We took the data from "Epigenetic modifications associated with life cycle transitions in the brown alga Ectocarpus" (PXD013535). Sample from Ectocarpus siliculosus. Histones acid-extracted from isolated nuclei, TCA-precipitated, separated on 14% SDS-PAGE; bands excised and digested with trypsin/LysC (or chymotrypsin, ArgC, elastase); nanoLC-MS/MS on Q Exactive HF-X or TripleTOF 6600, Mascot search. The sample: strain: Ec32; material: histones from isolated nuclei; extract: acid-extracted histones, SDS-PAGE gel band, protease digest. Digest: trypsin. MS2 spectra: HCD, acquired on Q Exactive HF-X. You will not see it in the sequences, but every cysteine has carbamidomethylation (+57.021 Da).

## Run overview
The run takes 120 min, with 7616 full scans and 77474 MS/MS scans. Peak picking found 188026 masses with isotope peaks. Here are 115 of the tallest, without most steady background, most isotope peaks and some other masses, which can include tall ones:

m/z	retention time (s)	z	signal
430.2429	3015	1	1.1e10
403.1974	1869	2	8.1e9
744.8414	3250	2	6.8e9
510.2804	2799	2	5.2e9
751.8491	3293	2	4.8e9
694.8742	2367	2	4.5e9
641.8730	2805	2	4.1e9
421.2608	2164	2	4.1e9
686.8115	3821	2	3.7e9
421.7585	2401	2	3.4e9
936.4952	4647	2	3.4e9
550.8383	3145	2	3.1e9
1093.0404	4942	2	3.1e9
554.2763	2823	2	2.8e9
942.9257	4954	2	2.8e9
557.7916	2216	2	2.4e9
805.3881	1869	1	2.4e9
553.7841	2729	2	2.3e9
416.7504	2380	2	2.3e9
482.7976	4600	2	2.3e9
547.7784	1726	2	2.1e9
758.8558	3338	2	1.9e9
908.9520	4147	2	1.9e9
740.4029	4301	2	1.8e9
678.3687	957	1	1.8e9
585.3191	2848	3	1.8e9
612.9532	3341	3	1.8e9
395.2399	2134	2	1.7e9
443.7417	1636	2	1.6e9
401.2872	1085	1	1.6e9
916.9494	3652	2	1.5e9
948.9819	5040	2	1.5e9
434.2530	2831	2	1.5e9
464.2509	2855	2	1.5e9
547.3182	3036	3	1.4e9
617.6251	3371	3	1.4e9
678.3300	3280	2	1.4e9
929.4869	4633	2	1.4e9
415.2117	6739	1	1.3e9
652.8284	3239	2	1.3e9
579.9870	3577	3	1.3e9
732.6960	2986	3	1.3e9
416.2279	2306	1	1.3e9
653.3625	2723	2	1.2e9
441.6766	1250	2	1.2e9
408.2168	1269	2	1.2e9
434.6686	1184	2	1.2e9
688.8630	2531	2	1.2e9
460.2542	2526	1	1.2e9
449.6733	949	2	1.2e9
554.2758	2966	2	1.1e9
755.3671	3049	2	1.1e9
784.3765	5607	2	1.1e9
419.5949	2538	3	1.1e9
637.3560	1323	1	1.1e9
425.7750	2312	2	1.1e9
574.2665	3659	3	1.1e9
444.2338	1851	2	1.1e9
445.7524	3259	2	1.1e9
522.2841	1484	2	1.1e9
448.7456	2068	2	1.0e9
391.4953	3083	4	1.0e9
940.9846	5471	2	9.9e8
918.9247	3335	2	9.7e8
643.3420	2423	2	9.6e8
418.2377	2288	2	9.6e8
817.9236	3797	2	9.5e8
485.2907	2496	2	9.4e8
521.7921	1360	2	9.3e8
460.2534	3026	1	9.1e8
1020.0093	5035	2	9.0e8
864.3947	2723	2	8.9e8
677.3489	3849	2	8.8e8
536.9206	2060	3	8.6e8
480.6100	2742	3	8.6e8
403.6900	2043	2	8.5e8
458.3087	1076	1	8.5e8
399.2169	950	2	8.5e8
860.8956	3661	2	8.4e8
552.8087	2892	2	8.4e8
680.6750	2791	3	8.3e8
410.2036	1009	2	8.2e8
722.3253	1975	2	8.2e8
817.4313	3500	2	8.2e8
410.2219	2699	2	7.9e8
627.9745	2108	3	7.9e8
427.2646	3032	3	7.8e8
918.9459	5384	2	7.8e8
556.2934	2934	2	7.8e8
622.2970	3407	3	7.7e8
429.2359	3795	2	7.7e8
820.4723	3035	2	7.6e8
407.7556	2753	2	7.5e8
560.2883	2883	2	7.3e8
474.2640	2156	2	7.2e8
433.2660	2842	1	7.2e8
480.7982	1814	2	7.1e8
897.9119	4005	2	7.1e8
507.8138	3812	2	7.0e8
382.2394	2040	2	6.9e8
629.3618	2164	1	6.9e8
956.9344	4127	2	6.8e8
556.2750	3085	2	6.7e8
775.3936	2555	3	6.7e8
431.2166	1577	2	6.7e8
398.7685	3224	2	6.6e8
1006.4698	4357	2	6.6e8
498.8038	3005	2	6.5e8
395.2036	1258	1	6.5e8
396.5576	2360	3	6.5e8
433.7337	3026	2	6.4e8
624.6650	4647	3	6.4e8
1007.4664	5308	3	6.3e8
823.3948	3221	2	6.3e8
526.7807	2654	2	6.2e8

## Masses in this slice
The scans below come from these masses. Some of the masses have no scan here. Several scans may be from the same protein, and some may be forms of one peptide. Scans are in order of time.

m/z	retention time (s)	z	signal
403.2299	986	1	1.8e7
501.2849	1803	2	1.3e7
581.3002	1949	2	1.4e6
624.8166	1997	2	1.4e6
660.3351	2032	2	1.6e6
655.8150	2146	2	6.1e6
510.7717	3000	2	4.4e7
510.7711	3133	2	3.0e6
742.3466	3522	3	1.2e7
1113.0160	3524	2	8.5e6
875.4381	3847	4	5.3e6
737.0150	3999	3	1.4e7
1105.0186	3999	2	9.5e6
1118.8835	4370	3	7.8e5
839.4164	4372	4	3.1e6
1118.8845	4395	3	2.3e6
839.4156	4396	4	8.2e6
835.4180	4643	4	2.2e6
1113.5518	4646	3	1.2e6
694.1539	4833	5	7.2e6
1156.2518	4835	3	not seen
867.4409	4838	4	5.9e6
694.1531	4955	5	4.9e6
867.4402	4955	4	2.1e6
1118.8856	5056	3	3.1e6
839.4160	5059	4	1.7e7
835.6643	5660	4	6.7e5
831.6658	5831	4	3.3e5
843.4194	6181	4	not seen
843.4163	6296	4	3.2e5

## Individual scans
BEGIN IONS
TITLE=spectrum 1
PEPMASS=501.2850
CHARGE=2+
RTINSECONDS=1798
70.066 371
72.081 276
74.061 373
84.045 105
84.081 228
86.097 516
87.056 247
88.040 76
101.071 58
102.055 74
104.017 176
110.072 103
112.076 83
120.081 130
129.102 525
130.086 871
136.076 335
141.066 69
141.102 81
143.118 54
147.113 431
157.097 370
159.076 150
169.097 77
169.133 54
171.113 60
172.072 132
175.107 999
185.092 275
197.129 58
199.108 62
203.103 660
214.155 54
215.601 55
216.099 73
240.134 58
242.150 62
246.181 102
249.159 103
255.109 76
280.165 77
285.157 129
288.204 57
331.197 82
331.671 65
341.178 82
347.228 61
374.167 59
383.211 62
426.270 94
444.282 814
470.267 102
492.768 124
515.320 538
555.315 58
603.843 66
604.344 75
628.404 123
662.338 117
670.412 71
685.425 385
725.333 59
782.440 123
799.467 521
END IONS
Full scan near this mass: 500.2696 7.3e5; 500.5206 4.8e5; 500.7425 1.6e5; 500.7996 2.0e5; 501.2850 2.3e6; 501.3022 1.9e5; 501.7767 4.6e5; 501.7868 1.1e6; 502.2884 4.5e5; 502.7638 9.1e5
Annotated peaks:
  147.113 y1
  246.181 y2
  347.228 y3
  444.282 y4
  515.320 y5
  628.404 y6
  685.425 y7
  799.467 y8
  203.103 b2
  374.167 b4
  129.102 y1-H2O
  130.086 y1-NH3
  426.270 y4-H2O
  249.159 y5-H2O²⁺
  782.440 y8-NH3
  185.092 b2-H2O
  74.061 a1
  175.107 a2
  492.768 precursor-NH3²⁺
  141.102 internal AP-CO
  143.118 internal GL-CO
  169.097 internal AP
  171.113 internal GL
  172.072 internal NG
  199.108 internal PT
  216.099 internal TN
  242.150 internal GLA
  285.157 internal NGL
  70.066 immonium P
  72.081 immonium V
  84.081 immonium K-NH3
  86.097 immonium L/I
  87.056 immonium N
ID: TTNGLAPTVK (very high)
Protein: Glyceraldehyde-3-phosphate dehydrogenase (GAP, D7FSU9)

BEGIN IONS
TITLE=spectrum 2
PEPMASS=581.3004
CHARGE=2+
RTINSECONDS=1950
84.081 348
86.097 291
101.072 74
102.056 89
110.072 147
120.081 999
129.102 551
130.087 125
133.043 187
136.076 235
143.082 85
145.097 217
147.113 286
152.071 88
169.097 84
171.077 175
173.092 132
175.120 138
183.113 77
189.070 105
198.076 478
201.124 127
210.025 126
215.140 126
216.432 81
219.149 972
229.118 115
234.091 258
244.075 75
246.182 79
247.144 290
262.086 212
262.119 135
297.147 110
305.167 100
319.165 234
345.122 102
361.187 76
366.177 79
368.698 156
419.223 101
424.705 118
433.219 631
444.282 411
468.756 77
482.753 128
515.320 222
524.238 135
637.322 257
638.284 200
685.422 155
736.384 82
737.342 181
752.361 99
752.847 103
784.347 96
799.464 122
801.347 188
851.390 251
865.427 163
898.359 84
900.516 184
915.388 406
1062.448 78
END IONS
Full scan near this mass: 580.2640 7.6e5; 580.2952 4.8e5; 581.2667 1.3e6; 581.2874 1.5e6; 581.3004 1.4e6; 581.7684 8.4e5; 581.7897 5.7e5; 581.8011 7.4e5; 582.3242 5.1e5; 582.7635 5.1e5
Compared with scan 1, the neutral mass is about 160.03 Da heavier. Recurring here: scan 1's y1, y2, y4, y5, y7 and y8.
Annotated peaks:
  147.113 y1
  246.182 y2
  444.282 y4
  515.320 y5
  685.422 y7
  799.464 y8
  900.516 y9
  262.086 b2
  129.102 y1-H2O
  130.087 y1-NH3
  244.075 b2-H2O
  345.122 b3-H2O
  133.043 a1
  234.091 a2
  84.081 immonium K-NH3
  86.097 immonium L/I
ID: CTTNGLAPTVK (very high)
Protein: Glyceraldehyde-3-phosphate dehydrogenase (GAP, D7FSU9)

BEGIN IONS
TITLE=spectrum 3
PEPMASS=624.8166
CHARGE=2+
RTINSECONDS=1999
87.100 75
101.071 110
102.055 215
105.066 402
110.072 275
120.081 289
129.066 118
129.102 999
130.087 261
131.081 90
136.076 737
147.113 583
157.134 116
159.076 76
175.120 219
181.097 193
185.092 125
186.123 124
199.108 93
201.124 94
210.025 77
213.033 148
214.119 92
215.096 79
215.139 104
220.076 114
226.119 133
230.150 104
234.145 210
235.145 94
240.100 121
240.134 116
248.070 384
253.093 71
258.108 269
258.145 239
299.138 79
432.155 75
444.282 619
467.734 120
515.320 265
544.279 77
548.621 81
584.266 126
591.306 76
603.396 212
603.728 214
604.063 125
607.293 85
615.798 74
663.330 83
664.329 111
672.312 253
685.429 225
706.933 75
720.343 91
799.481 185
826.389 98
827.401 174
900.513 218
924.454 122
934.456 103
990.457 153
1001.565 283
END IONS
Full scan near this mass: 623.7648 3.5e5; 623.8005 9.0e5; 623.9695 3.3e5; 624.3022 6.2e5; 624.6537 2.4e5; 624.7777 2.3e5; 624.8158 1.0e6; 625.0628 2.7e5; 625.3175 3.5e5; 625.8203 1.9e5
Compared with scan 2, the neutral mass is about 87.03 Da heavier. Shared peaks include that scan's y1, y4, y5, y7 and y9.
Annotated peaks:
  147.113 y1
  444.282 y4
  515.320 y5
  685.429 y7
  900.513 y9
  1001.565 y10
  248.070 b2
  129.102 y1-H2O
  130.087 y1-NH3
  432.155 b4-H2O
  220.076 a2
ID: SCTTNGLAPTVK (very high)
Protein: Glyceraldehyde-3-phosphate dehydrogenase (GAP, D7FSU9)

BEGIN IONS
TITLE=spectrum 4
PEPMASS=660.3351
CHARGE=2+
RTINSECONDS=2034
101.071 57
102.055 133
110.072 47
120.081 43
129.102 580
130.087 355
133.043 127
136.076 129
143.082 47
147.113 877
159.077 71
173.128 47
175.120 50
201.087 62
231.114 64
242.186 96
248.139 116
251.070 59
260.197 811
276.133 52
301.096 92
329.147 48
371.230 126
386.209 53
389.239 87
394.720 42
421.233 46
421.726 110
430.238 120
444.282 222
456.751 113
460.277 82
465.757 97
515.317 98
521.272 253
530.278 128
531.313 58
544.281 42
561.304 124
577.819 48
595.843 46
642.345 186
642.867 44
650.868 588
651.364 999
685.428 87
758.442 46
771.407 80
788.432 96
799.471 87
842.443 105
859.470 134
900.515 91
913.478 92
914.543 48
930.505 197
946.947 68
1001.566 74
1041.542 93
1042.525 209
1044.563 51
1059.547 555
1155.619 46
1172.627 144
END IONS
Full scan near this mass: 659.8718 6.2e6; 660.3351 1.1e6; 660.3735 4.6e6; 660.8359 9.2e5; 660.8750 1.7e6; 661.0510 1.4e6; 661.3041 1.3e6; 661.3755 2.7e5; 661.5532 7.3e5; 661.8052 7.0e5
Relative to scan 3, this peptide measures about 71.04 Da heavier. Recurring here: that scan's y1, y4, y5, y7, y9 and y10.
Annotated peaks:
  147.113 y1
  444.282 y4
  515.317 y5
  685.428 y7
  799.471 y8
  900.515 y9
  1001.566 y10
  159.077 b2
  129.102 y1-H2O
  130.087 y1-NH3
  301.096 b3-H2O
  133.043 immonium C(cam)
ID: ASCTTNGLAPTVK (very high)
Protein: Glyceraldehyde-3-phosphate dehydrogenase (GAP, D7FSU9)

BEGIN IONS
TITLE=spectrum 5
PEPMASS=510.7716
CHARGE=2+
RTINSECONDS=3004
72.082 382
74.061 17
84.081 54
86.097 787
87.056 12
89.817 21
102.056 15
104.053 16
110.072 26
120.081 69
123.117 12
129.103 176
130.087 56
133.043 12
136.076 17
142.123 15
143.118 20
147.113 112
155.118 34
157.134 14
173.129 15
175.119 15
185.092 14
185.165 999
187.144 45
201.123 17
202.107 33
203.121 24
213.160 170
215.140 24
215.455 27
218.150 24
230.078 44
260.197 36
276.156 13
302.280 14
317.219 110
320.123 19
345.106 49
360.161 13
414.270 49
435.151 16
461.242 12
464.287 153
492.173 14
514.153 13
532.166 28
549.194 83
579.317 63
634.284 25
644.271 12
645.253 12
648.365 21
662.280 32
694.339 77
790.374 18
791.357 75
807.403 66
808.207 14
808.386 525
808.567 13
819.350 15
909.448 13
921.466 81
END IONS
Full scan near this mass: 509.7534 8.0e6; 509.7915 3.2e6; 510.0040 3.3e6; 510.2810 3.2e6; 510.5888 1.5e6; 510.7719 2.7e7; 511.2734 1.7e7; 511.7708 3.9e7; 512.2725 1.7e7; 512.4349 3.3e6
Annotated peaks:
  147.113 y1
  260.197 y2
  317.219 y3
  464.287 y4
  579.317 y5
  694.339 y6
  808.386 y7
  921.466 y8
  461.242 y8²⁺
  213.160 b2
  129.103 y1-H2O
  130.087 y1-NH3
  790.374 y7-H2O
  791.357 y7-NH3
  185.165 a2
  230.078 internal ND
  320.123 internal N[+0.9840]FG
  345.106 internal NDN[+0.9840]
  435.151 internal DN[+0.9840]FG
  492.173 internal NDN[+0.9840]F
  72.082 immonium V
  84.081 immonium K-NH3
  86.097 immonium L/I
  87.056 immonium N
  120.081 immonium F
ID: VINDN[+0.9840]FGIK (very high)
Protein: Glyceraldehyde-3-phosphate dehydrogenase (GAP, D7FSU9)

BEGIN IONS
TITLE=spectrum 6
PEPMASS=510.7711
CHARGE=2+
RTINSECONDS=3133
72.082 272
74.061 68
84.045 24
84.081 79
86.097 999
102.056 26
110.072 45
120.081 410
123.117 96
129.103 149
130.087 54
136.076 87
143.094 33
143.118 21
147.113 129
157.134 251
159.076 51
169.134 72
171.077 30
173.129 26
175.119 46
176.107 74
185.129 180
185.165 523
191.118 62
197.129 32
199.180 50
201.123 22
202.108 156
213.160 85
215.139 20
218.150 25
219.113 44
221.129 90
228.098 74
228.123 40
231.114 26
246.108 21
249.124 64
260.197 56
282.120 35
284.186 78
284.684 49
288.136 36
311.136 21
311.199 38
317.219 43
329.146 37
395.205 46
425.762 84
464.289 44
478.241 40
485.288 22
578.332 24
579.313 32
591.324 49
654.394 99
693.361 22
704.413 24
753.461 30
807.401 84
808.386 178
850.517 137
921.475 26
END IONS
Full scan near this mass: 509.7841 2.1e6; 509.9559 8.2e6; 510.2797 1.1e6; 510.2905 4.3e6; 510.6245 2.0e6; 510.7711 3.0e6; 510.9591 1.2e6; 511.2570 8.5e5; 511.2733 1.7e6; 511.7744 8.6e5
Same precursor as scan 5, but 2 min later. A modification may sit on another residue here, which would move the fragments between the two sites. Recurring here: that scan's b2, y1, y2, y3, y4, y7 and y8.
Annotated peaks:
  147.113 y1
  260.197 y2
  317.219 y3
  464.289 y4
  578.332 y5
  693.361 y6
  808.386 y7
  921.475 y8
  213.160 b2
  129.103 y1-H2O
  130.087 y1-NH3
  185.165 a2
  72.082 immonium V
  84.081 immonium K-NH3
  86.097 immonium L/I
  120.081 immonium F
ID: VIN[+0.9840]DNFGIK (high)
Protein: Glyceraldehyde-3-phosphate dehydrogenase (GAP, D7FSU9)

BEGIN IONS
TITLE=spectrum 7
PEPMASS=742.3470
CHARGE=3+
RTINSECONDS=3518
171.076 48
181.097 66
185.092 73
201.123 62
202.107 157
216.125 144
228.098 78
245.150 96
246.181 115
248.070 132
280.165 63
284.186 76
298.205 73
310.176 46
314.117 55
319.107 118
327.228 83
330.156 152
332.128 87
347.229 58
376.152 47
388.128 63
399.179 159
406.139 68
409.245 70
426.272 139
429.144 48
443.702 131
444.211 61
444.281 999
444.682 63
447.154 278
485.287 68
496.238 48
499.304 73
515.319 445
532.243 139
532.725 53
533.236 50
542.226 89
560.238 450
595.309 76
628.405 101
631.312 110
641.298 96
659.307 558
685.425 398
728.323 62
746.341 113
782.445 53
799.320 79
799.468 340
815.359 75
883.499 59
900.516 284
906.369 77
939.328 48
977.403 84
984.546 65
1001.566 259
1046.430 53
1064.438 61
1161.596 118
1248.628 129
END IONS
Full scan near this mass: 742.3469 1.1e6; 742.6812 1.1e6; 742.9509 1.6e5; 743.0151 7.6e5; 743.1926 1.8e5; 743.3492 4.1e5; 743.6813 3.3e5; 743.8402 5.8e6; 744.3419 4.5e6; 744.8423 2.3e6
Compared with scan 4, the neutral mass is about 905.36 Da heavier. Recurring here: that scan's y4, y5, y7, y8, y9 and y10. Moved by the same mass: scan 4's b2 to 1064.438 (b10 here).
Annotated peaks:
  246.181 y2
  347.229 y3
  444.281 y4
  515.319 y5
  628.405 y6
  685.425 y7
  799.468 y8
  900.516 y9
  1001.566 y10
  1161.596 y11
  1248.628 y12
  185.092 b2
  332.128 b3
  447.154 b4
  560.238 b5
  659.307 b6
  746.341 b7
  906.369 b8
  977.403 b9
  1064.438 b10
  426.272 y4-H2O
  782.445 y8-NH3
  314.117 b3-H2O
  429.144 b4-H2O
  496.238 b5-CH4SO
  542.226 b5-H2O
  595.309 b6-CH4SO
  641.298 b6-H2O
  728.323 b7-H2O
  1046.430 b10-H2O
  532.243 a5
  631.312 a6
  201.123 internal TV
  248.070 internal SC
  319.107 internal SCA
  376.152 internal M[+15.9949]DL
  406.139 internal SCAS
ID: PSM[+15.9949]DLVSCASCTTNGLAPTVK (very high)
Protein: Glyceraldehyde-3-phosphate dehydrogenase (GAP, D7FSU9)

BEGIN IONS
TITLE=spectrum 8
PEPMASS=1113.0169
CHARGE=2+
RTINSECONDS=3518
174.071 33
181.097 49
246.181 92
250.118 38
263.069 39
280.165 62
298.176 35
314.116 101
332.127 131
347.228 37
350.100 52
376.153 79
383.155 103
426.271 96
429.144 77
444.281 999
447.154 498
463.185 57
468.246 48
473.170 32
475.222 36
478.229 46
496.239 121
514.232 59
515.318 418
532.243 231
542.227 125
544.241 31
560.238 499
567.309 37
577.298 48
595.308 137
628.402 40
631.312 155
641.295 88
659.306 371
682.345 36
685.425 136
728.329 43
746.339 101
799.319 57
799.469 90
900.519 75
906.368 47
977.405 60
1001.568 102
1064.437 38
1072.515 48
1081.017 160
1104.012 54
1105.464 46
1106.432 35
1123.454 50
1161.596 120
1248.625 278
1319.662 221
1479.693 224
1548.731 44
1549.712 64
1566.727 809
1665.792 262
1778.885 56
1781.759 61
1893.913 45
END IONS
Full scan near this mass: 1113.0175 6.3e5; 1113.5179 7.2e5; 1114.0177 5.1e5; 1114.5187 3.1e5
The same neutral mass as scan 7, in a different charge state and at about the same time. Recurring here: scan 7's y5, y6, y7, y8, y9, y10, y11 and y12.
Annotated peaks:
  246.181 y2
  347.228 y3
  444.281 y4
  515.318 y5
  628.402 y6
  685.425 y7
  799.469 y8
  900.519 y9
  1001.568 y10
  1161.596 y11
  1248.625 y12
  1319.662 y13
  1479.693 y14
  1566.727 y15
  1665.792 y16
  1778.885 y17
  1893.913 y18
  332.127 b3
  447.154 b4
  560.238 b5
  659.306 b6
  746.339 b7
  906.368 b8
  977.405 b9
  1064.437 b10
  1781.759 b17
  426.271 y4-H2O
  314.116 b3-H2O
  383.155 b4-CH4SO
  429.144 b4-H2O
  496.239 b5-CH4SO
  542.227 b5-H2O
  595.308 b6-CH4SO
  641.295 b6-H2O
  682.345 b7-CH4SO
  728.329 b7-H2O
  532.243 a5
  631.312 a6
  1081.017 precursor-CH4SO²⁺
  1104.012 precursor-H2O²⁺
  263.069 internal M[+15.9949]D
  280.165 internal PTV-H2O
  298.176 internal PTV
  350.100 internal SM[+15.9949]D
  376.153 internal M[+15.9949]DL
  463.185 internal SM[+15.9949]DL
  475.222 internal M[+15.9949]DLV
ID: PSM[+15.9949]DLVSCASCTTNGLAPTVK (high); P[+15.9949]SMDLVSCASCTTNGLAPTVK (very low)
The fragments leave the site open.
Protein: Glyceraldehyde-3-phosphate dehydrogenase (GAP, D7FSU9)

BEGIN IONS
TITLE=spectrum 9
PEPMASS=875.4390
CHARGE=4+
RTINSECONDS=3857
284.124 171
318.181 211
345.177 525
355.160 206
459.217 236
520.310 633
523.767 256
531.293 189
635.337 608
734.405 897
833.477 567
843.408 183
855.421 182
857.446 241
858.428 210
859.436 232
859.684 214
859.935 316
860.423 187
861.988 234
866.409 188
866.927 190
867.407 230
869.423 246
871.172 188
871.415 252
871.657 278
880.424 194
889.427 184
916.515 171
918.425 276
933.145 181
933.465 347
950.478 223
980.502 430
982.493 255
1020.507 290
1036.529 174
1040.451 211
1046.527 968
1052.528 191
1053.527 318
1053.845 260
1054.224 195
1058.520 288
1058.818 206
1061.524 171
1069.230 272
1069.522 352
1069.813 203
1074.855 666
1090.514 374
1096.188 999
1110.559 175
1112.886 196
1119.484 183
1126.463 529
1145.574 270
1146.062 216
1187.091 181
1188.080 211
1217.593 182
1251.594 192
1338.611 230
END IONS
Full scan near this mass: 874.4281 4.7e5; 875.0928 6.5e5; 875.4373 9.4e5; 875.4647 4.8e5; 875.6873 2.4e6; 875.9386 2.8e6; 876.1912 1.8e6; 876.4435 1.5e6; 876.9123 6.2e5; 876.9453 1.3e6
Annotated peaks:
  520.310 y5
  635.337 y6
  734.405 y7
  833.477 y8
  980.502 y9
  1096.188 y30³⁺
  1145.574 b21²⁺
  889.427 b24³⁺
  916.515 y9-CH4SO
  1187.091 b22-H2O²⁺
  1251.594 b23-NH3²⁺
  859.436 precursor-CH4SO⁴⁺
  871.172 precursor-NH3⁴⁺
  318.181 internal FGI
  859.684 precursor-CH4SO⁴⁺ 13C
  859.935 precursor-CH4SO⁴⁺ 13C2
  871.415 precursor-NH3⁴⁺ 13C
ID: VINDNFGIKEALMTTVHAM[+31.9898]TATQM[+15.9949]VVDGTSKK (very low); VINDNFGIKEALM[+31.9898]TTVHAMTATQM[+15.9949]VVDGTSKK (very low)
The fragments leave the site open.
Protein: Glyceraldehyde-3-phosphate dehydrogenase (GAP, D7FSU9), if the peptide is right

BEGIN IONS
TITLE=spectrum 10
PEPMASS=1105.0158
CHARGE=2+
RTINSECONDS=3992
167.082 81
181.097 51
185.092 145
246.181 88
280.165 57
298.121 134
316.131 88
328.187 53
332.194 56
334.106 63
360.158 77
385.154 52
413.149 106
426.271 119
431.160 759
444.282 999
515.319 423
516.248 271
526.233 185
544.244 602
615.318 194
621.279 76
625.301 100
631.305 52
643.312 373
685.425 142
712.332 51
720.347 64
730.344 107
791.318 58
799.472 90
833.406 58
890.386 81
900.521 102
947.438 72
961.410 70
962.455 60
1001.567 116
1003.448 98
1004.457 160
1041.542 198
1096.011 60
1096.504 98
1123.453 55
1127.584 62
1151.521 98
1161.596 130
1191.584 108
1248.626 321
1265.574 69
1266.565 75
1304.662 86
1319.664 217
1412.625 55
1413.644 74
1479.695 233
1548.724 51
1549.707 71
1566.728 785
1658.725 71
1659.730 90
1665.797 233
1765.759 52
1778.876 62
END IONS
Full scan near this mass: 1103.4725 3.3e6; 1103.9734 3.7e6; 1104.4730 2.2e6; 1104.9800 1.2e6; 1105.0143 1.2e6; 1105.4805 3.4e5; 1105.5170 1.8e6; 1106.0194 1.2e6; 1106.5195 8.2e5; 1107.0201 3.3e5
Compared with scan 7, this peptide measures about 16.00 Da lighter. The peaks in common include that scan's y4, y5, y7, y8, y9, y10, y11 and y12. Moved by the same mass: scan 7's b3 to 316.131, b4 to 431.160, b5 to 544.244, b6 to 643.312, b7 to 730.344.
Annotated peaks:
  246.181 y2
  444.282 y4
  515.319 y5
  685.425 y7
  799.472 y8
  900.521 y9
  1001.567 y10
  1161.596 y11
  1248.626 y12
  1319.664 y13
  1479.695 y14
  1566.728 y15
  1665.797 y16
  833.406 y16²⁺
  1778.876 y17
  185.092 b2
  316.131 b3
  431.160 b4
  544.244 b5
  643.312 b6
  730.344 b7
  961.410 b9
  1765.759 b17
  426.271 y4-H2O
  1548.724 y15-H2O
  1549.707 y15-NH3
  1004.457 y19-NH3²⁺
  167.082 b2-H2O
  298.121 b3-H2O
  413.149 b4-H2O
  526.233 b5-H2O
  625.301 b6-H2O
  712.332 b7-H2O
  516.248 a5
  615.318 a6
  1096.011 precursor-H2O²⁺
  1096.504 precursor-NH3²⁺
  328.187 internal DLV
  334.106 internal SMD
  360.158 internal MDL
ID: PSMDLVSCASCTTNGLAPTVK (very high)
Protein: Glyceraldehyde-3-phosphate dehydrogenase (GAP, D7FSU9)

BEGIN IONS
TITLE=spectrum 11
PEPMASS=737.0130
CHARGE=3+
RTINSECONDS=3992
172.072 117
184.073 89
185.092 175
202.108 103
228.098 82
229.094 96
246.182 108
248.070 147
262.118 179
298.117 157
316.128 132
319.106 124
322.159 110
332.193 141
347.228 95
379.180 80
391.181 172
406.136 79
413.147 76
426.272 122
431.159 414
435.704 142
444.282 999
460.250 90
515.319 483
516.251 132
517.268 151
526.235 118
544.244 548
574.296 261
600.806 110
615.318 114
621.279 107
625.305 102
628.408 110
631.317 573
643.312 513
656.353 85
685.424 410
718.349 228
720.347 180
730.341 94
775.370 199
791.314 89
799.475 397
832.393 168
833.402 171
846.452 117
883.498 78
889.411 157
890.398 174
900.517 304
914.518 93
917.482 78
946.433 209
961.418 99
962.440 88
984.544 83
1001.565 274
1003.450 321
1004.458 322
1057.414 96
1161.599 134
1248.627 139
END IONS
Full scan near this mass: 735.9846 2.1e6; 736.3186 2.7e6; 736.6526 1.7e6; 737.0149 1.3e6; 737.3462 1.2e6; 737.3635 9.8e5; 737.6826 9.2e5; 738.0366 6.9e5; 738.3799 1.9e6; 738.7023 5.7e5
Same neutral mass as scan 10, at another charge and at about the same time. Recurring here: that scan's y5, y7, y8, y9, y10, y11, y12 and y16²⁺.
Annotated peaks:
  246.182 y2
  347.228 y3
  444.282 y4
  515.319 y5
  628.408 y6
  685.424 y7
  799.475 y8
  900.517 y9
  1001.565 y10
  1161.599 y11
  1248.627 y12
  833.402 y16²⁺
  185.092 b2
  431.159 b4
  544.244 b5
  643.312 b6
  730.341 b7
  961.418 b9
  426.272 y4-H2O
  984.544 y10-NH3
  1004.458 y19-NH3²⁺
  413.147 b4-H2O
  526.235 b5-H2O
  625.305 b6-H2O
  516.251 a5
  615.318 a6
  172.072 internal NG
  248.070 internal SC
  319.106 internal SCA
  406.136 internal SCAS
ID: PSMDLVSCASCTTNGLAPTVK (very high)
Protein: Glyceraldehyde-3-phosphate dehydrogenase (GAP, D7FSU9)

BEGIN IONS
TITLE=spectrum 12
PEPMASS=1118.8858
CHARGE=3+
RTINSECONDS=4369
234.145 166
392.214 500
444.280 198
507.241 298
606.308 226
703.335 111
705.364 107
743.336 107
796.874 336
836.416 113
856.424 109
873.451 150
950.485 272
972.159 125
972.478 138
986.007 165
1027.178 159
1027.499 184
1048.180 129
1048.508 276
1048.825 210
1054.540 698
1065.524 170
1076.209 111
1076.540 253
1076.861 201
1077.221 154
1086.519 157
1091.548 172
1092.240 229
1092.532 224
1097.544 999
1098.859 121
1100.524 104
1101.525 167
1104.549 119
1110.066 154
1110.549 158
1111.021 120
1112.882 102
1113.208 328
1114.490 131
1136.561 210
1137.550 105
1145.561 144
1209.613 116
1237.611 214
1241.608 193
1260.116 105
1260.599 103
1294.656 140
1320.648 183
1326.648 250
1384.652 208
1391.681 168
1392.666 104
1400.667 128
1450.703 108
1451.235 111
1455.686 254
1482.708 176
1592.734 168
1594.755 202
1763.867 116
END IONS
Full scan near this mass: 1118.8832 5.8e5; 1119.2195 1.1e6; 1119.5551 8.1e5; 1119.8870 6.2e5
Annotated peaks:
  234.145 y2
  392.214 y4
  507.241 y5
  606.308 y6
  836.416 y8
  1065.524 y10
  1136.561 y11
  1237.611 y12
  1384.652 y13
  1455.686 y14
  1592.734 y15
  796.874 y15²⁺
  1241.608 y23²⁺
  1326.648 y25²⁺
  703.335 b6
  873.451 b8
  950.485 b17²⁺
  986.007 b18²⁺
  1145.561 b21²⁺
  1260.116 b23²⁺
  1048.508 y10-NH3
  1320.648 y13-CH4SO
  1294.656 y25-CH4SO²⁺
  1391.681 y26-NH3²⁺
  743.336 b7-NH3
  856.424 b8-NH3
  1101.525 b20-NH3²⁺
  1097.544 precursor-CH4SO³⁺
  1112.882 precursor-H2O³⁺
  1113.208 precursor-NH3³⁺
ID: VINDNFGIKEALM[+15.9949]TTVHAM[+15.9949]TATQMVVDGTSK (high)
Protein: Glyceraldehyde-3-phosphate dehydrogenase (GAP, D7FSU9)

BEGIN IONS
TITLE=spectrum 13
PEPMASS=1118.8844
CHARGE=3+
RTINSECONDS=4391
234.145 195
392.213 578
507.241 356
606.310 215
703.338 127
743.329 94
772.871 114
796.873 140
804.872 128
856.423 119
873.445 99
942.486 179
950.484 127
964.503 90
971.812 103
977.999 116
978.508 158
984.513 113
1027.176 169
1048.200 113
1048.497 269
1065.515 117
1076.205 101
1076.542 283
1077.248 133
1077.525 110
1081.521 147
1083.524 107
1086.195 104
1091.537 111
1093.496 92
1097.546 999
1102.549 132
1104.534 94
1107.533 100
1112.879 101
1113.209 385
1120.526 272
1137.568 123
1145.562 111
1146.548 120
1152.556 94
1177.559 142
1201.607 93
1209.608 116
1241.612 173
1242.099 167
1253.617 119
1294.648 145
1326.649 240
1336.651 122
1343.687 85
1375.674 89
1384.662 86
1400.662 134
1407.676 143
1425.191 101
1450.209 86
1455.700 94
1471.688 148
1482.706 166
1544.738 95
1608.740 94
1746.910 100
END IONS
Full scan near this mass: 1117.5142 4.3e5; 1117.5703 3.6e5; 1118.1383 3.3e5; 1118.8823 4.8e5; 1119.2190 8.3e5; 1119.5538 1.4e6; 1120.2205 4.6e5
The same precursor as scan 12 and at about the same time. A modification may sit on another residue here, which would move the fragments between the two sites. Recurring here: scan 12's b6, b8, y2, y4, y5, y6, y23²⁺ and y25²⁺.
Annotated peaks:
  234.145 y2
  392.213 y4
  507.241 y5
  606.310 y6
  1081.521 y10
  1152.556 y11
  1253.617 y12
  1471.688 y14
  1608.740 y15
  804.872 y15²⁺
  1077.525 y20²⁺
  1177.559 y22²⁺
  1241.612 y23²⁺
  1326.649 y25²⁺
  703.338 b6
  873.445 b8
  1201.607 b11
  1746.910 b16
  942.486 b17²⁺
  977.999 b18²⁺
  1137.568 b21²⁺
  1407.676 y14-CH4SO
  1544.738 y15-CH4SO
  772.871 y15-CH4SO²⁺
  1104.534 y21-NH3²⁺
  1145.562 y22-CH4SO²⁺
  1209.608 y23-CH4SO²⁺
  743.329 b7-NH3
  856.423 b8-NH3
  984.513 b9-NH3
  1097.546 precursor-CH4SO³⁺
  1112.879 precursor-H2O³⁺
  1113.209 precursor-NH3³⁺
  978.508 b18²⁺ 13C
ID: VINDNFGIKEALMTTVHAM[+15.9949]TATQM[+15.9949]VVDGTSK (high)
Protein: Glyceraldehyde-3-phosphate dehydrogenase (GAP, D7FSU9)

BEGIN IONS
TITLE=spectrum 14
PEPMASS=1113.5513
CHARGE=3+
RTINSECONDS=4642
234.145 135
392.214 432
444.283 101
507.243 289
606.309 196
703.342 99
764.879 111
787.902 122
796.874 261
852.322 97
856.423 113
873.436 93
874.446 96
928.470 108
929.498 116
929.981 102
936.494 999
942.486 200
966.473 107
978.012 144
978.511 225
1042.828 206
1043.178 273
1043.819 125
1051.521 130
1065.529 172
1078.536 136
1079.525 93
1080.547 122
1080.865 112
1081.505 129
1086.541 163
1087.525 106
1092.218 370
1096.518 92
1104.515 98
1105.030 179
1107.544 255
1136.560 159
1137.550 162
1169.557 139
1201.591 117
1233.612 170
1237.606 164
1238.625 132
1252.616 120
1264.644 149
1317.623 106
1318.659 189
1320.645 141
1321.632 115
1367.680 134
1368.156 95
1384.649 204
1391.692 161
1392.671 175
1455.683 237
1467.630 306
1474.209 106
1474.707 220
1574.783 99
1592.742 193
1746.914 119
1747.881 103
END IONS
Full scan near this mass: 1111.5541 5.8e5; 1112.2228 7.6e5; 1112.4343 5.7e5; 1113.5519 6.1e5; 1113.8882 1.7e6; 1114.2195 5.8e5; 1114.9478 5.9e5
Relative to scan 13, this peptide measures about 16.00 Da lighter. Shared peaks include scan 13's b16, b17²⁺, b18²⁺, b21²⁺, y2, y4, y5 and y6. Shifted by that mass: scan 13's y10 to 1065.529, y11 to 1136.560, y12 to 1237.606, y14 to 1455.683, y15 to 1592.742.
Annotated peaks:
  234.145 y2
  392.214 y4
  507.243 y5
  606.309 y6
  1065.529 y10
  1136.560 y11
  1237.606 y12
  1384.649 y13
  1455.683 y14
  1592.742 y15
  796.874 y15²⁺
  1105.030 y21²⁺
  1169.557 y22²⁺
  1233.612 y23²⁺
  1318.659 y25²⁺
  1042.828 y29³⁺
  703.342 b6
  873.436 b8
  1746.914 b16
  942.486 b17²⁺
  978.012 b18²⁺
  1051.521 b19²⁺
  1137.550 b21²⁺
  1317.623 b24²⁺
  1474.209 b27²⁺
  1320.645 y13-CH4SO
  1391.692 y14-CH4SO
  764.879 y15-CH4SO²⁺
  1096.518 y21-NH3²⁺
  856.423 b8-NH3
  1092.218 precursor-CH4SO³⁺
  1107.544 precursor-H2O³⁺
  874.446 b8 13C
  978.511 b18²⁺ 13C
  1474.707 b27²⁺ 13C
ID: VINDNFGIKEALMTTVHAM[+15.9949]TATQMVVDGTSK (very high)
Protein: Glyceraldehyde-3-phosphate dehydrogenase (GAP, D7FSU9)

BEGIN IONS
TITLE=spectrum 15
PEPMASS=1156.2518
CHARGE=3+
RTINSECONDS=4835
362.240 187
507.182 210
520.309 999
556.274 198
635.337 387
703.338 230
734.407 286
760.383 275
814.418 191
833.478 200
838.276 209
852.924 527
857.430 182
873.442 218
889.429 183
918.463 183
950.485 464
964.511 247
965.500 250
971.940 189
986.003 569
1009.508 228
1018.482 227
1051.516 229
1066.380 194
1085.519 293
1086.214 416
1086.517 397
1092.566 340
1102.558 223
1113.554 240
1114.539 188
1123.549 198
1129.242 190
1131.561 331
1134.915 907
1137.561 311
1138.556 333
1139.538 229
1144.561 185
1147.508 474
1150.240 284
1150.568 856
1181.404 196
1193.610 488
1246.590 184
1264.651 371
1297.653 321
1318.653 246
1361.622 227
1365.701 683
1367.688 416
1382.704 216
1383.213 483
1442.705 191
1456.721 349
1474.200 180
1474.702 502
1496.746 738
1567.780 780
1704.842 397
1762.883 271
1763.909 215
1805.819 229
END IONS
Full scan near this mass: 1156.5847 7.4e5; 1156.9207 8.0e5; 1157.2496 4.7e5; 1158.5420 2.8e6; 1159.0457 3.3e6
Compared with scan 12, this peptide measures about 112.10 Da heavier. Recurring here: scan 12's b6, b8, b17²⁺ and b18²⁺. Moved by the same mass, divided by the ion's charge: scan 12's y13 to 1496.746 (y14 here), y14 to 1567.780 (y15 here), y15 to 1704.842 (y16 here), y15²⁺ to 852.924 (y16²⁺ here), y23²⁺ to 1297.653 (y24²⁺ here).
Annotated peaks:
  362.240 y3
  520.309 y5
  635.337 y6
  734.407 y7
  833.478 y8
  964.511 y9
  1092.566 y10
  1193.610 y11
  1264.651 y12
  1365.701 y13
  1496.746 y14
  1567.780 y15
  1704.842 y16
  852.924 y16²⁺
  1297.653 y24²⁺
  1382.704 y26²⁺
  556.274 b5
  703.338 b6
  873.442 b8
  1762.883 b16
  950.485 b17²⁺
  986.003 b18²⁺
  1051.516 b19²⁺
  1137.561 b21²⁺
  1474.200 b27²⁺
  1113.554 b10-NH3
  1134.915 precursor-CH4SO³⁺
  1150.240 precursor-H2O³⁺
  1150.568 precursor-NH3³⁺
  1383.213 y26²⁺ 13C
  1474.702 b27²⁺ 13C
ID: VINDNFGIKEALM[+15.9949]TTVHAMTATQMVVDGTSKK (very high)
Protein: Glyceraldehyde-3-phosphate dehydrogenase (GAP, D7FSU9)

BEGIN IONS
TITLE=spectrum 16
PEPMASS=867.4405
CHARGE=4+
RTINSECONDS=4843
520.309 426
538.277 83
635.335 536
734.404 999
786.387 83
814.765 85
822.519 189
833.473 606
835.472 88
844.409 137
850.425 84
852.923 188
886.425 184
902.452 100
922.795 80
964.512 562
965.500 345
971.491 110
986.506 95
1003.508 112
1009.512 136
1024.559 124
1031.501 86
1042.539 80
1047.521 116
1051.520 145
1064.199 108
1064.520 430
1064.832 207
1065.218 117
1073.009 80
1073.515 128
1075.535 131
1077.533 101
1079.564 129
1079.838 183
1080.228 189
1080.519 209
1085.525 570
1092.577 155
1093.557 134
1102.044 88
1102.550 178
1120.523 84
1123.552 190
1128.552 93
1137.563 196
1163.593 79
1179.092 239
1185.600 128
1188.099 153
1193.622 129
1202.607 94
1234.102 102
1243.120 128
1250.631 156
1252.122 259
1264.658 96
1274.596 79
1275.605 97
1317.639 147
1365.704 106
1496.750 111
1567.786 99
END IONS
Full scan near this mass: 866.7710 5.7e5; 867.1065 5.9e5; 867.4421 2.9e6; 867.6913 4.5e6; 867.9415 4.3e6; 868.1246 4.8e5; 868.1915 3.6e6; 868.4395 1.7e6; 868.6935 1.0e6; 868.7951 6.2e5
Same neutral mass as scan 15, at another charge and at about the same time. Recurring here: scan 15's y9, y10, y11, y12, y13, y14, y15 and y16²⁺.
Annotated peaks:
  520.309 y5
  635.335 y6
  734.404 y7
  833.473 y8
  964.512 y9
  1092.577 y10
  1193.622 y11
  1264.658 y12
  1365.704 y13
  1496.750 y14
  1567.786 y15
  852.923 y16²⁺
  902.452 y17²⁺
  1003.508 y19²⁺
  1047.521 y29³⁺
  1085.525 y30³⁺
  1051.520 b19²⁺
  1102.044 b20²⁺
  1137.563 b21²⁺
  1188.099 b22²⁺
  1252.122 b23²⁺
  1317.639 b24²⁺
  1075.535 y10-NH3
  538.277 y10-NH3²⁺
  844.409 y16-NH3²⁺
  1128.552 b21-H2O²⁺
  1179.092 b22-H2O²⁺
  1243.120 b23-H2O²⁺
  1102.550 b20²⁺ 13C
ID: VINDNFGIKEALM[+15.9949]TTVHAMTATQMVVDGTSKK (very high)
Protein: Glyceraldehyde-3-phosphate dehydrogenase (GAP, D7FSU9)

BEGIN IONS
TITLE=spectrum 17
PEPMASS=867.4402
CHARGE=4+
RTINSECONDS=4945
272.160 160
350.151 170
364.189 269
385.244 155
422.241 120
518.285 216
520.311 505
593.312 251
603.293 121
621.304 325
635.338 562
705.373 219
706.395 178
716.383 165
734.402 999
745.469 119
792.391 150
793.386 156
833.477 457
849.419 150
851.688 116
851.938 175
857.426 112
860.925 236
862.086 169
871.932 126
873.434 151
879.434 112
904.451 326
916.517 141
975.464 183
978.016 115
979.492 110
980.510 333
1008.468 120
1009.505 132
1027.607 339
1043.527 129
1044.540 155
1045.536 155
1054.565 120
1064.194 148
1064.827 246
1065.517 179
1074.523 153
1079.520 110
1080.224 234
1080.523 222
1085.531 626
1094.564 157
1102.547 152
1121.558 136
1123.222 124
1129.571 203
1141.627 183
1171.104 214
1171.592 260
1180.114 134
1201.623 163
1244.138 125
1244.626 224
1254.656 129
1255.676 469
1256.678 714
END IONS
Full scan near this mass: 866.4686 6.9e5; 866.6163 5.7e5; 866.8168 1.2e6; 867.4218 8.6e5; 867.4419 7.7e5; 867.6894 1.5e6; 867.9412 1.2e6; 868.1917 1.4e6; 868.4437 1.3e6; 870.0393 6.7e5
Same precursor as scan 16, but 2 min later. A modification may sit on another residue here, which would move the fragments between the two sites. Recurring here: scan 16's y5, y6, y7, y8 and y30³⁺.
Annotated peaks:
  520.311 y5
  635.338 y6
  734.402 y7
  833.477 y8
  980.510 y9
  792.391 y15²⁺
  860.925 y16²⁺
  1085.531 y30³⁺
  1123.222 y31³⁺
  873.434 b8
  1201.623 b11
  978.016 b18²⁺
  1043.527 b19²⁺
  1129.571 b21²⁺
  1180.114 b22²⁺
  1244.138 b23²⁺
  716.383 y7-H2O
  916.517 y9-CH4SO
  1171.104 b22-H2O²⁺
  1171.592 b22-NH3²⁺
ID: VINDNFGIKEALMTTVHAMTATQM[+15.9949]VVDGTSKK (high)
Protein: Glyceraldehyde-3-phosphate dehydrogenase (GAP, D7FSU9)

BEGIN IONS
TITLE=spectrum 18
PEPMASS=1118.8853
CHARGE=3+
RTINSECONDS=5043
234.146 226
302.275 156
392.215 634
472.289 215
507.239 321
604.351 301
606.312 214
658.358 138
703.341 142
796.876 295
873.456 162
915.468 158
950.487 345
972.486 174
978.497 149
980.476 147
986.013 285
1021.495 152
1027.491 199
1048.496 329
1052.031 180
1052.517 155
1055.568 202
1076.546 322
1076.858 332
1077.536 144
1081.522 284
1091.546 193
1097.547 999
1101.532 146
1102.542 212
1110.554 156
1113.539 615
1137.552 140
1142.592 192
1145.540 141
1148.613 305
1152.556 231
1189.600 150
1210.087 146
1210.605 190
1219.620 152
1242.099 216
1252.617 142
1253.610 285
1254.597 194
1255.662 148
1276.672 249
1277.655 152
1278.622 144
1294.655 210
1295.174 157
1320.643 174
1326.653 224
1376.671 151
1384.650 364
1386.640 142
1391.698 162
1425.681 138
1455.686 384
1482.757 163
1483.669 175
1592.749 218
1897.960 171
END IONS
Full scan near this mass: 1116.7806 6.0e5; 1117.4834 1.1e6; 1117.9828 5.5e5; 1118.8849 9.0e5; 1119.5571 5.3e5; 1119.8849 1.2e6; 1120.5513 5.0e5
The same precursor as scan 12, but 11 min later. A modification may sit on another residue here, which would move the fragments between the two sites. The peaks in common include that scan's y4, y5, y6, y13, y14, y15, y15²⁺ and y25²⁺.
Annotated peaks:
  234.146 y2
  392.215 y4
  507.239 y5
  606.312 y6
  980.476 y9
  1081.522 y10
  1152.556 y11
  1253.610 y12
  1384.650 y13
  1455.686 y14
  1592.749 y15
  796.876 y15²⁺
  1077.536 y20²⁺
  1326.653 y25²⁺
  703.341 b6
  873.456 b8
  950.487 b17²⁺
  986.013 b18²⁺
  1137.552 b21²⁺
  1320.643 y13-CH4SO
  1294.655 y25-CH4SO²⁺
  1391.698 y26-NH3²⁺
ID: VINDNFGIKEALM[+15.9949]TTVHAMTATQM[+15.9949]VVDGTSK (high)
Protein: Glyceraldehyde-3-phosphate dehydrogenase (GAP, D7FSU9)

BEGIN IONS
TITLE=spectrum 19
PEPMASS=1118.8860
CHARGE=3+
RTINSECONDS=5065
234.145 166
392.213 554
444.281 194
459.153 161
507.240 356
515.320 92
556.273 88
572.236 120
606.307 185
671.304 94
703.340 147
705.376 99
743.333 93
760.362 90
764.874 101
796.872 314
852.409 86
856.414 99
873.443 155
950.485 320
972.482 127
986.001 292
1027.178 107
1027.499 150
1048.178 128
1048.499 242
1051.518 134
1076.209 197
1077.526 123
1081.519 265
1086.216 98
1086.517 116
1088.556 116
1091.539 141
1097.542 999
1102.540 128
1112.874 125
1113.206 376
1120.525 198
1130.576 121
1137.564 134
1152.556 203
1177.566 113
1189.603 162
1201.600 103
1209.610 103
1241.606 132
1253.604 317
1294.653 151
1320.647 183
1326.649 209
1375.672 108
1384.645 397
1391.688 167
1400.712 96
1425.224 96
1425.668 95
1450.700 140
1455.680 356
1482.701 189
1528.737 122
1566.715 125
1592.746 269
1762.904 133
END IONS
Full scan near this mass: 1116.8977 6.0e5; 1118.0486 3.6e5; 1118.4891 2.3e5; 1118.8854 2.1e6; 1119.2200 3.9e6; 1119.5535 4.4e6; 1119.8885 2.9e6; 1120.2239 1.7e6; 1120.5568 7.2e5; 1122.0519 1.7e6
Same precursor as scan 12, but 12 min later. A modification may sit on another residue here, which would move the fragments between the two sites. The peaks in common include scan 12's y5, y6, y13, y14, y15, y15²⁺, y23²⁺ and y25²⁺.
Annotated peaks:
  234.145 y2
  392.213 y4
  507.240 y5
  606.307 y6
  705.376 y7
  852.409 y8
  1081.519 y10
  1152.556 y11
  1253.604 y12
  1384.645 y13
  1455.680 y14
  1592.746 y15
  796.872 y15²⁺
  1077.526 y20²⁺
  1177.566 y22²⁺
  1241.606 y23²⁺
  1326.649 y25²⁺
  556.273 b5
  703.340 b6
  760.362 b7
  873.443 b8
  1130.576 b10
  1762.904 b16
  950.485 b17²⁺
  986.001 b18²⁺
  1051.518 b19²⁺
  1137.564 b21²⁺
  1088.556 y11-CH4SO
  1189.603 y12-CH4SO
  1320.647 y13-CH4SO
  1528.737 y15-CH4SO
  764.874 y15-CH4SO²⁺
  1209.610 y23-CH4SO²⁺
  1294.653 y25-CH4SO²⁺
  1391.688 y26-NH3²⁺
  743.333 b7-NH3
  856.414 b8-NH3
  1112.874 precursor-H2O³⁺
  1113.206 precursor-NH3³⁺
ID: VINDNFGIKEALM[+15.9949]TTVHAMTATQM[+15.9949]VVDGTSK (very high)
Protein: Glyceraldehyde-3-phosphate dehydrogenase (GAP, D7FSU9)

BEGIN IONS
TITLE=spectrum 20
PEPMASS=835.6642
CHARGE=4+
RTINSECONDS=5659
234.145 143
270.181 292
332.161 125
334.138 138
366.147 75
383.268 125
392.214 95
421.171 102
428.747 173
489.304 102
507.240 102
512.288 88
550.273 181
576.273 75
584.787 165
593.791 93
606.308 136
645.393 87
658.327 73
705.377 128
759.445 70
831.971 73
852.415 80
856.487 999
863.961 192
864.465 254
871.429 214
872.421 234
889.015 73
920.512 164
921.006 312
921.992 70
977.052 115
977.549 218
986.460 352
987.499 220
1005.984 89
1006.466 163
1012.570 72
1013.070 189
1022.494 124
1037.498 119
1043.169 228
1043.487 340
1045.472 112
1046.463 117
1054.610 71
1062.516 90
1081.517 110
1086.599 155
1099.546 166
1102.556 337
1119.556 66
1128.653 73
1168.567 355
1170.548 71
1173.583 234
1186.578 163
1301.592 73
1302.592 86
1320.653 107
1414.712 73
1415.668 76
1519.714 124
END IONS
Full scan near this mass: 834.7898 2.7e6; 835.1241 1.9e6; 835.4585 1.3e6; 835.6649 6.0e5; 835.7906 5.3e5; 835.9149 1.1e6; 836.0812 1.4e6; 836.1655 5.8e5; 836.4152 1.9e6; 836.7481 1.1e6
Annotated peaks:
  234.145 y2
  392.214 y4
  507.240 y5
  606.308 y6
  705.377 y7
  852.415 y8
  1081.517 y10
  1043.169 y29³⁺
  1320.653 y13-CH4SO
ID: VINDN[+0.9840]FGIKEALMTTVHAMTATQM[+15.9949]VVDGTSK (low); VIN[+0.9840]DNFGIKEALMTTVHAMTATQM[+15.9949]VVDGTSK (very low); VINDNFGIKEALMTTVHAMTATQM[+15.9949]VVDGTSK picked at isotope +1 (very low)
Either deamidation, or the instrument picked a heavier isotope.
Protein: Glyceraldehyde-3-phosphate dehydrogenase (GAP, D7FSU9)

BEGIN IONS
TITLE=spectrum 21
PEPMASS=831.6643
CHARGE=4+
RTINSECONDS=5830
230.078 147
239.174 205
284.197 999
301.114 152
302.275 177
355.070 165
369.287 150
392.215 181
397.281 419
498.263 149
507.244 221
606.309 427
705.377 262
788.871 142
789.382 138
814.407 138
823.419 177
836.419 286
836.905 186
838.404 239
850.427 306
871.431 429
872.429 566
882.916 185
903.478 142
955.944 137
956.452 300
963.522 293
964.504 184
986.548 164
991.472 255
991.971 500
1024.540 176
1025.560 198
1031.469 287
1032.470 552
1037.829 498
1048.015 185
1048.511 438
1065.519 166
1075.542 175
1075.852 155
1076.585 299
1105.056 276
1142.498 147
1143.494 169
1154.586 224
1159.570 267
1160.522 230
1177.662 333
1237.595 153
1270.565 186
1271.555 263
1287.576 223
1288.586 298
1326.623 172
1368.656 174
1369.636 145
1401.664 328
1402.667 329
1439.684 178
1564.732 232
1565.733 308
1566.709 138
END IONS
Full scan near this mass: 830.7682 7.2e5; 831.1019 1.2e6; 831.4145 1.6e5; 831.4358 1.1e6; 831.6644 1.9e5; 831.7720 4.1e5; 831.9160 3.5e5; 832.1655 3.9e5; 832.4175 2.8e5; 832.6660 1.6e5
Annotated peaks:
  392.215 y4
  507.244 y5
  606.309 y6
  705.377 y7
  836.419 y8
  1065.519 y10
  1237.595 y12
  1368.656 y13
  1439.684 y14
  788.871 y15²⁺
  838.404 y16²⁺
  1037.829 y29³⁺
  1075.542 y30³⁺
  1048.511 y10-NH3
ID: VINDN[+0.9840]FGIKEALMTTVHAMTATQMVVDGTSK (very low); VIN[+0.9840]DNFGIKEALMTTVHAMTATQMVVDGTSK (very low)
The fragments leave the site open.
Protein: Glyceraldehyde-3-phosphate dehydrogenase (GAP, D7FSU9), if the peptide is right

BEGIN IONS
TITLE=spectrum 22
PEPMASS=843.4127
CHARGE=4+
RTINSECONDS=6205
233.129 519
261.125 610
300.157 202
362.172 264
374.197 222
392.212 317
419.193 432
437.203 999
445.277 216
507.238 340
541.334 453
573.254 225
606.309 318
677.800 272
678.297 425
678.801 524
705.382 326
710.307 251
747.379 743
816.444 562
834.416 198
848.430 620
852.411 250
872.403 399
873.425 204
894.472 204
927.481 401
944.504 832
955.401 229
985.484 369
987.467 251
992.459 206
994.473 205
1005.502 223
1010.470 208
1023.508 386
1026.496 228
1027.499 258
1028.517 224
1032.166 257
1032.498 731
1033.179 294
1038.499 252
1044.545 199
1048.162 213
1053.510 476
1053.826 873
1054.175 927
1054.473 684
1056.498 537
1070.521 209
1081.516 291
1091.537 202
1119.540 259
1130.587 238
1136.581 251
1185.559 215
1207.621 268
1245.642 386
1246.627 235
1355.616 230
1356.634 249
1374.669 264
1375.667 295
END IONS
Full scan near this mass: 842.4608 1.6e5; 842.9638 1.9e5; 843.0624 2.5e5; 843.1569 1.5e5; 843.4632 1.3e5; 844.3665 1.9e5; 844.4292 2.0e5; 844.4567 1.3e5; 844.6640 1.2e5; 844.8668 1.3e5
Annotated peaks:
  392.212 y4
  507.238 y5
  606.309 y6
  705.382 y7
  852.411 y8
  1081.516 y10
  1185.559 y22²⁺
  1053.510 y29³⁺
  1130.587 b10
  374.197 y4-H2O
  834.416 y8-H2O
  1136.581 b21-H2O²⁺
  1374.669 b25-NH3²⁺
ID: VINDNFGIKEALMTTVHAM[+31.9898]TATQM[+15.9949]VVDGTSK (very low); VINDNFGIKEALM[+31.9898]TTVHAMTATQM[+15.9949]VVDGTSK (very low)
The fragments leave the site open.
Protein: Glyceraldehyde-3-phosphate dehydrogenase (GAP, D7FSU9), if the peptide is right

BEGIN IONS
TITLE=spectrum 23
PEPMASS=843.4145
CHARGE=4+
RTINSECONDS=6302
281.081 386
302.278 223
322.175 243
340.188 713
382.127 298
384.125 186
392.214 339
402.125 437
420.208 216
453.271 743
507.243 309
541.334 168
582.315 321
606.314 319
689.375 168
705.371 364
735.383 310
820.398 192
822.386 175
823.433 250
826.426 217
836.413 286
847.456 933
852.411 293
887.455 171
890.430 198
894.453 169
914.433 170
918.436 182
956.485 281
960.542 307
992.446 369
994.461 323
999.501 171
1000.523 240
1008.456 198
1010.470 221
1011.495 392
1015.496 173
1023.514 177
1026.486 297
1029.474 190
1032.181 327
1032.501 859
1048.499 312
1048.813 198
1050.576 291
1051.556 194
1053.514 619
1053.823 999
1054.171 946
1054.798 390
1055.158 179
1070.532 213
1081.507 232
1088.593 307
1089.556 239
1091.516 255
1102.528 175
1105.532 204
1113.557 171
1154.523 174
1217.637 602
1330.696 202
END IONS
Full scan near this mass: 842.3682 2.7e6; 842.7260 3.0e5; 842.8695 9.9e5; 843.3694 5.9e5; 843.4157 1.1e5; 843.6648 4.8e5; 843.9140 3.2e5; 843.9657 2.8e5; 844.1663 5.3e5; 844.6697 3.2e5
Annotated peaks:
  392.214 y4
  507.243 y5
  606.314 y6
  705.371 y7
  852.411 y8
  1081.507 y10
  1015.496 y28³⁺
  1053.514 y29³⁺
  1113.557 b10-NH3
ID: VINDNFGIKEALMTTVHAM[+31.9898]TATQM[+15.9949]VVDGTSK (very low); VINDNFGIKEALM[+15.9949]TTVHAM[+31.9898]TATQMVVDGTSK (very low)
The fragments leave the site open.
Protein: Glyceraldehyde-3-phosphate dehydrogenase (GAP, D7FSU9), if the peptide is right

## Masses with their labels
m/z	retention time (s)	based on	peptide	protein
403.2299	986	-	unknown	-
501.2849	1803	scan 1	TTNGLAPTVK	GAP
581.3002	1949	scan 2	CTTNGLAPTVK	GAP
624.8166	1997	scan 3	SCTTNGLAPTVK	GAP
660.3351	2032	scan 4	ASCTTNGLAPTVK	GAP
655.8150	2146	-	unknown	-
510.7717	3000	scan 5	VINDN[+0.9840]FGIK	GAP
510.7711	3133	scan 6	VIN[+0.9840]DNFGIK	GAP
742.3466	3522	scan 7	PSM[+15.9949]DLVSCASCTTNGLAPTVK	GAP
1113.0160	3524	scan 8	PSM[+15.9949]DLVSCASCTTNGLAPTVK (site uncertain)	GAP
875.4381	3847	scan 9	VINDNFGIKEALMTTVHAM[+31.9898]TATQM[+15.9949]VVDGTSKK (only a guess)	GAP, if the peptide is right
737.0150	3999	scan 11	PSMDLVSCASCTTNGLAPTVK	GAP
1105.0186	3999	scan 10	PSMDLVSCASCTTNGLAPTVK	GAP
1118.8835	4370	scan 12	VINDNFGIKEALM[+15.9949]TTVHAM[+15.9949]TATQMVVDGTSK	GAP
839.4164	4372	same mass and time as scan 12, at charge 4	VINDNFGIKEALM[+15.9949]TTVHAM[+15.9949]TATQMVVDGTSK	GAP
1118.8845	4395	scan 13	VINDNFGIKEALMTTVHAM[+15.9949]TATQM[+15.9949]VVDGTSK	GAP
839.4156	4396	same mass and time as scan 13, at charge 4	VINDNFGIKEALMTTVHAM[+15.9949]TATQM[+15.9949]VVDGTSK	GAP
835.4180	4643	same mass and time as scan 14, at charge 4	VINDNFGIKEALMTTVHAM[+15.9949]TATQMVVDGTSK	GAP
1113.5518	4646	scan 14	VINDNFGIKEALMTTVHAM[+15.9949]TATQMVVDGTSK	GAP
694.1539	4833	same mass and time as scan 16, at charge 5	VINDNFGIKEALM[+15.9949]TTVHAMTATQMVVDGTSKK	GAP
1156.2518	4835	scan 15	VINDNFGIKEALM[+15.9949]TTVHAMTATQMVVDGTSKK	GAP
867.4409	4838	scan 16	VINDNFGIKEALM[+15.9949]TTVHAMTATQMVVDGTSKK	GAP
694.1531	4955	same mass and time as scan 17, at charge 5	VINDNFGIKEALMTTVHAMTATQM[+15.9949]VVDGTSKK	GAP
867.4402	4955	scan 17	VINDNFGIKEALMTTVHAMTATQM[+15.9949]VVDGTSKK	GAP
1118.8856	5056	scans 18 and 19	VINDNFGIKEALM[+15.9949]TTVHAMTATQM[+15.9949]VVDGTSK	GAP
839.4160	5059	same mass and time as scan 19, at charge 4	VINDNFGIKEALM[+15.9949]TTVHAMTATQM[+15.9949]VVDGTSK	GAP
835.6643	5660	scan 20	VINDN[+0.9840]FGIKEALMTTVHAMTATQM[+15.9949]VVDGTSK (uncertain)	GAP
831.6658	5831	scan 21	VINDN[+0.9840]FGIKEALMTTVHAMTATQMVVDGTSK (only a guess)	GAP, if the peptide is right
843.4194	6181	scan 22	VINDNFGIKEALMTTVHAM[+31.9898]TATQM[+15.9949]VVDGTSK (only a guess)	GAP, if the peptide is right
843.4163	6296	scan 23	VINDNFGIKEALMTTVHAM[+31.9898]TATQM[+15.9949]VVDGTSK (only a guess)	GAP, if the peptide is right

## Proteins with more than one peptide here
- Scans 1, 2, 3, 4, 5, 6, 7, 8, 10, 11, 12, 13, 14, 15, 16, 17, 18, 19 and 20: 8 peptides of Glyceraldehyde-3-phosphate dehydrogenase (GAP, D7FSU9). These scans cover residues 184-236 of its 385 residues. Scans 9, 21, 22 and 23 may belong here too.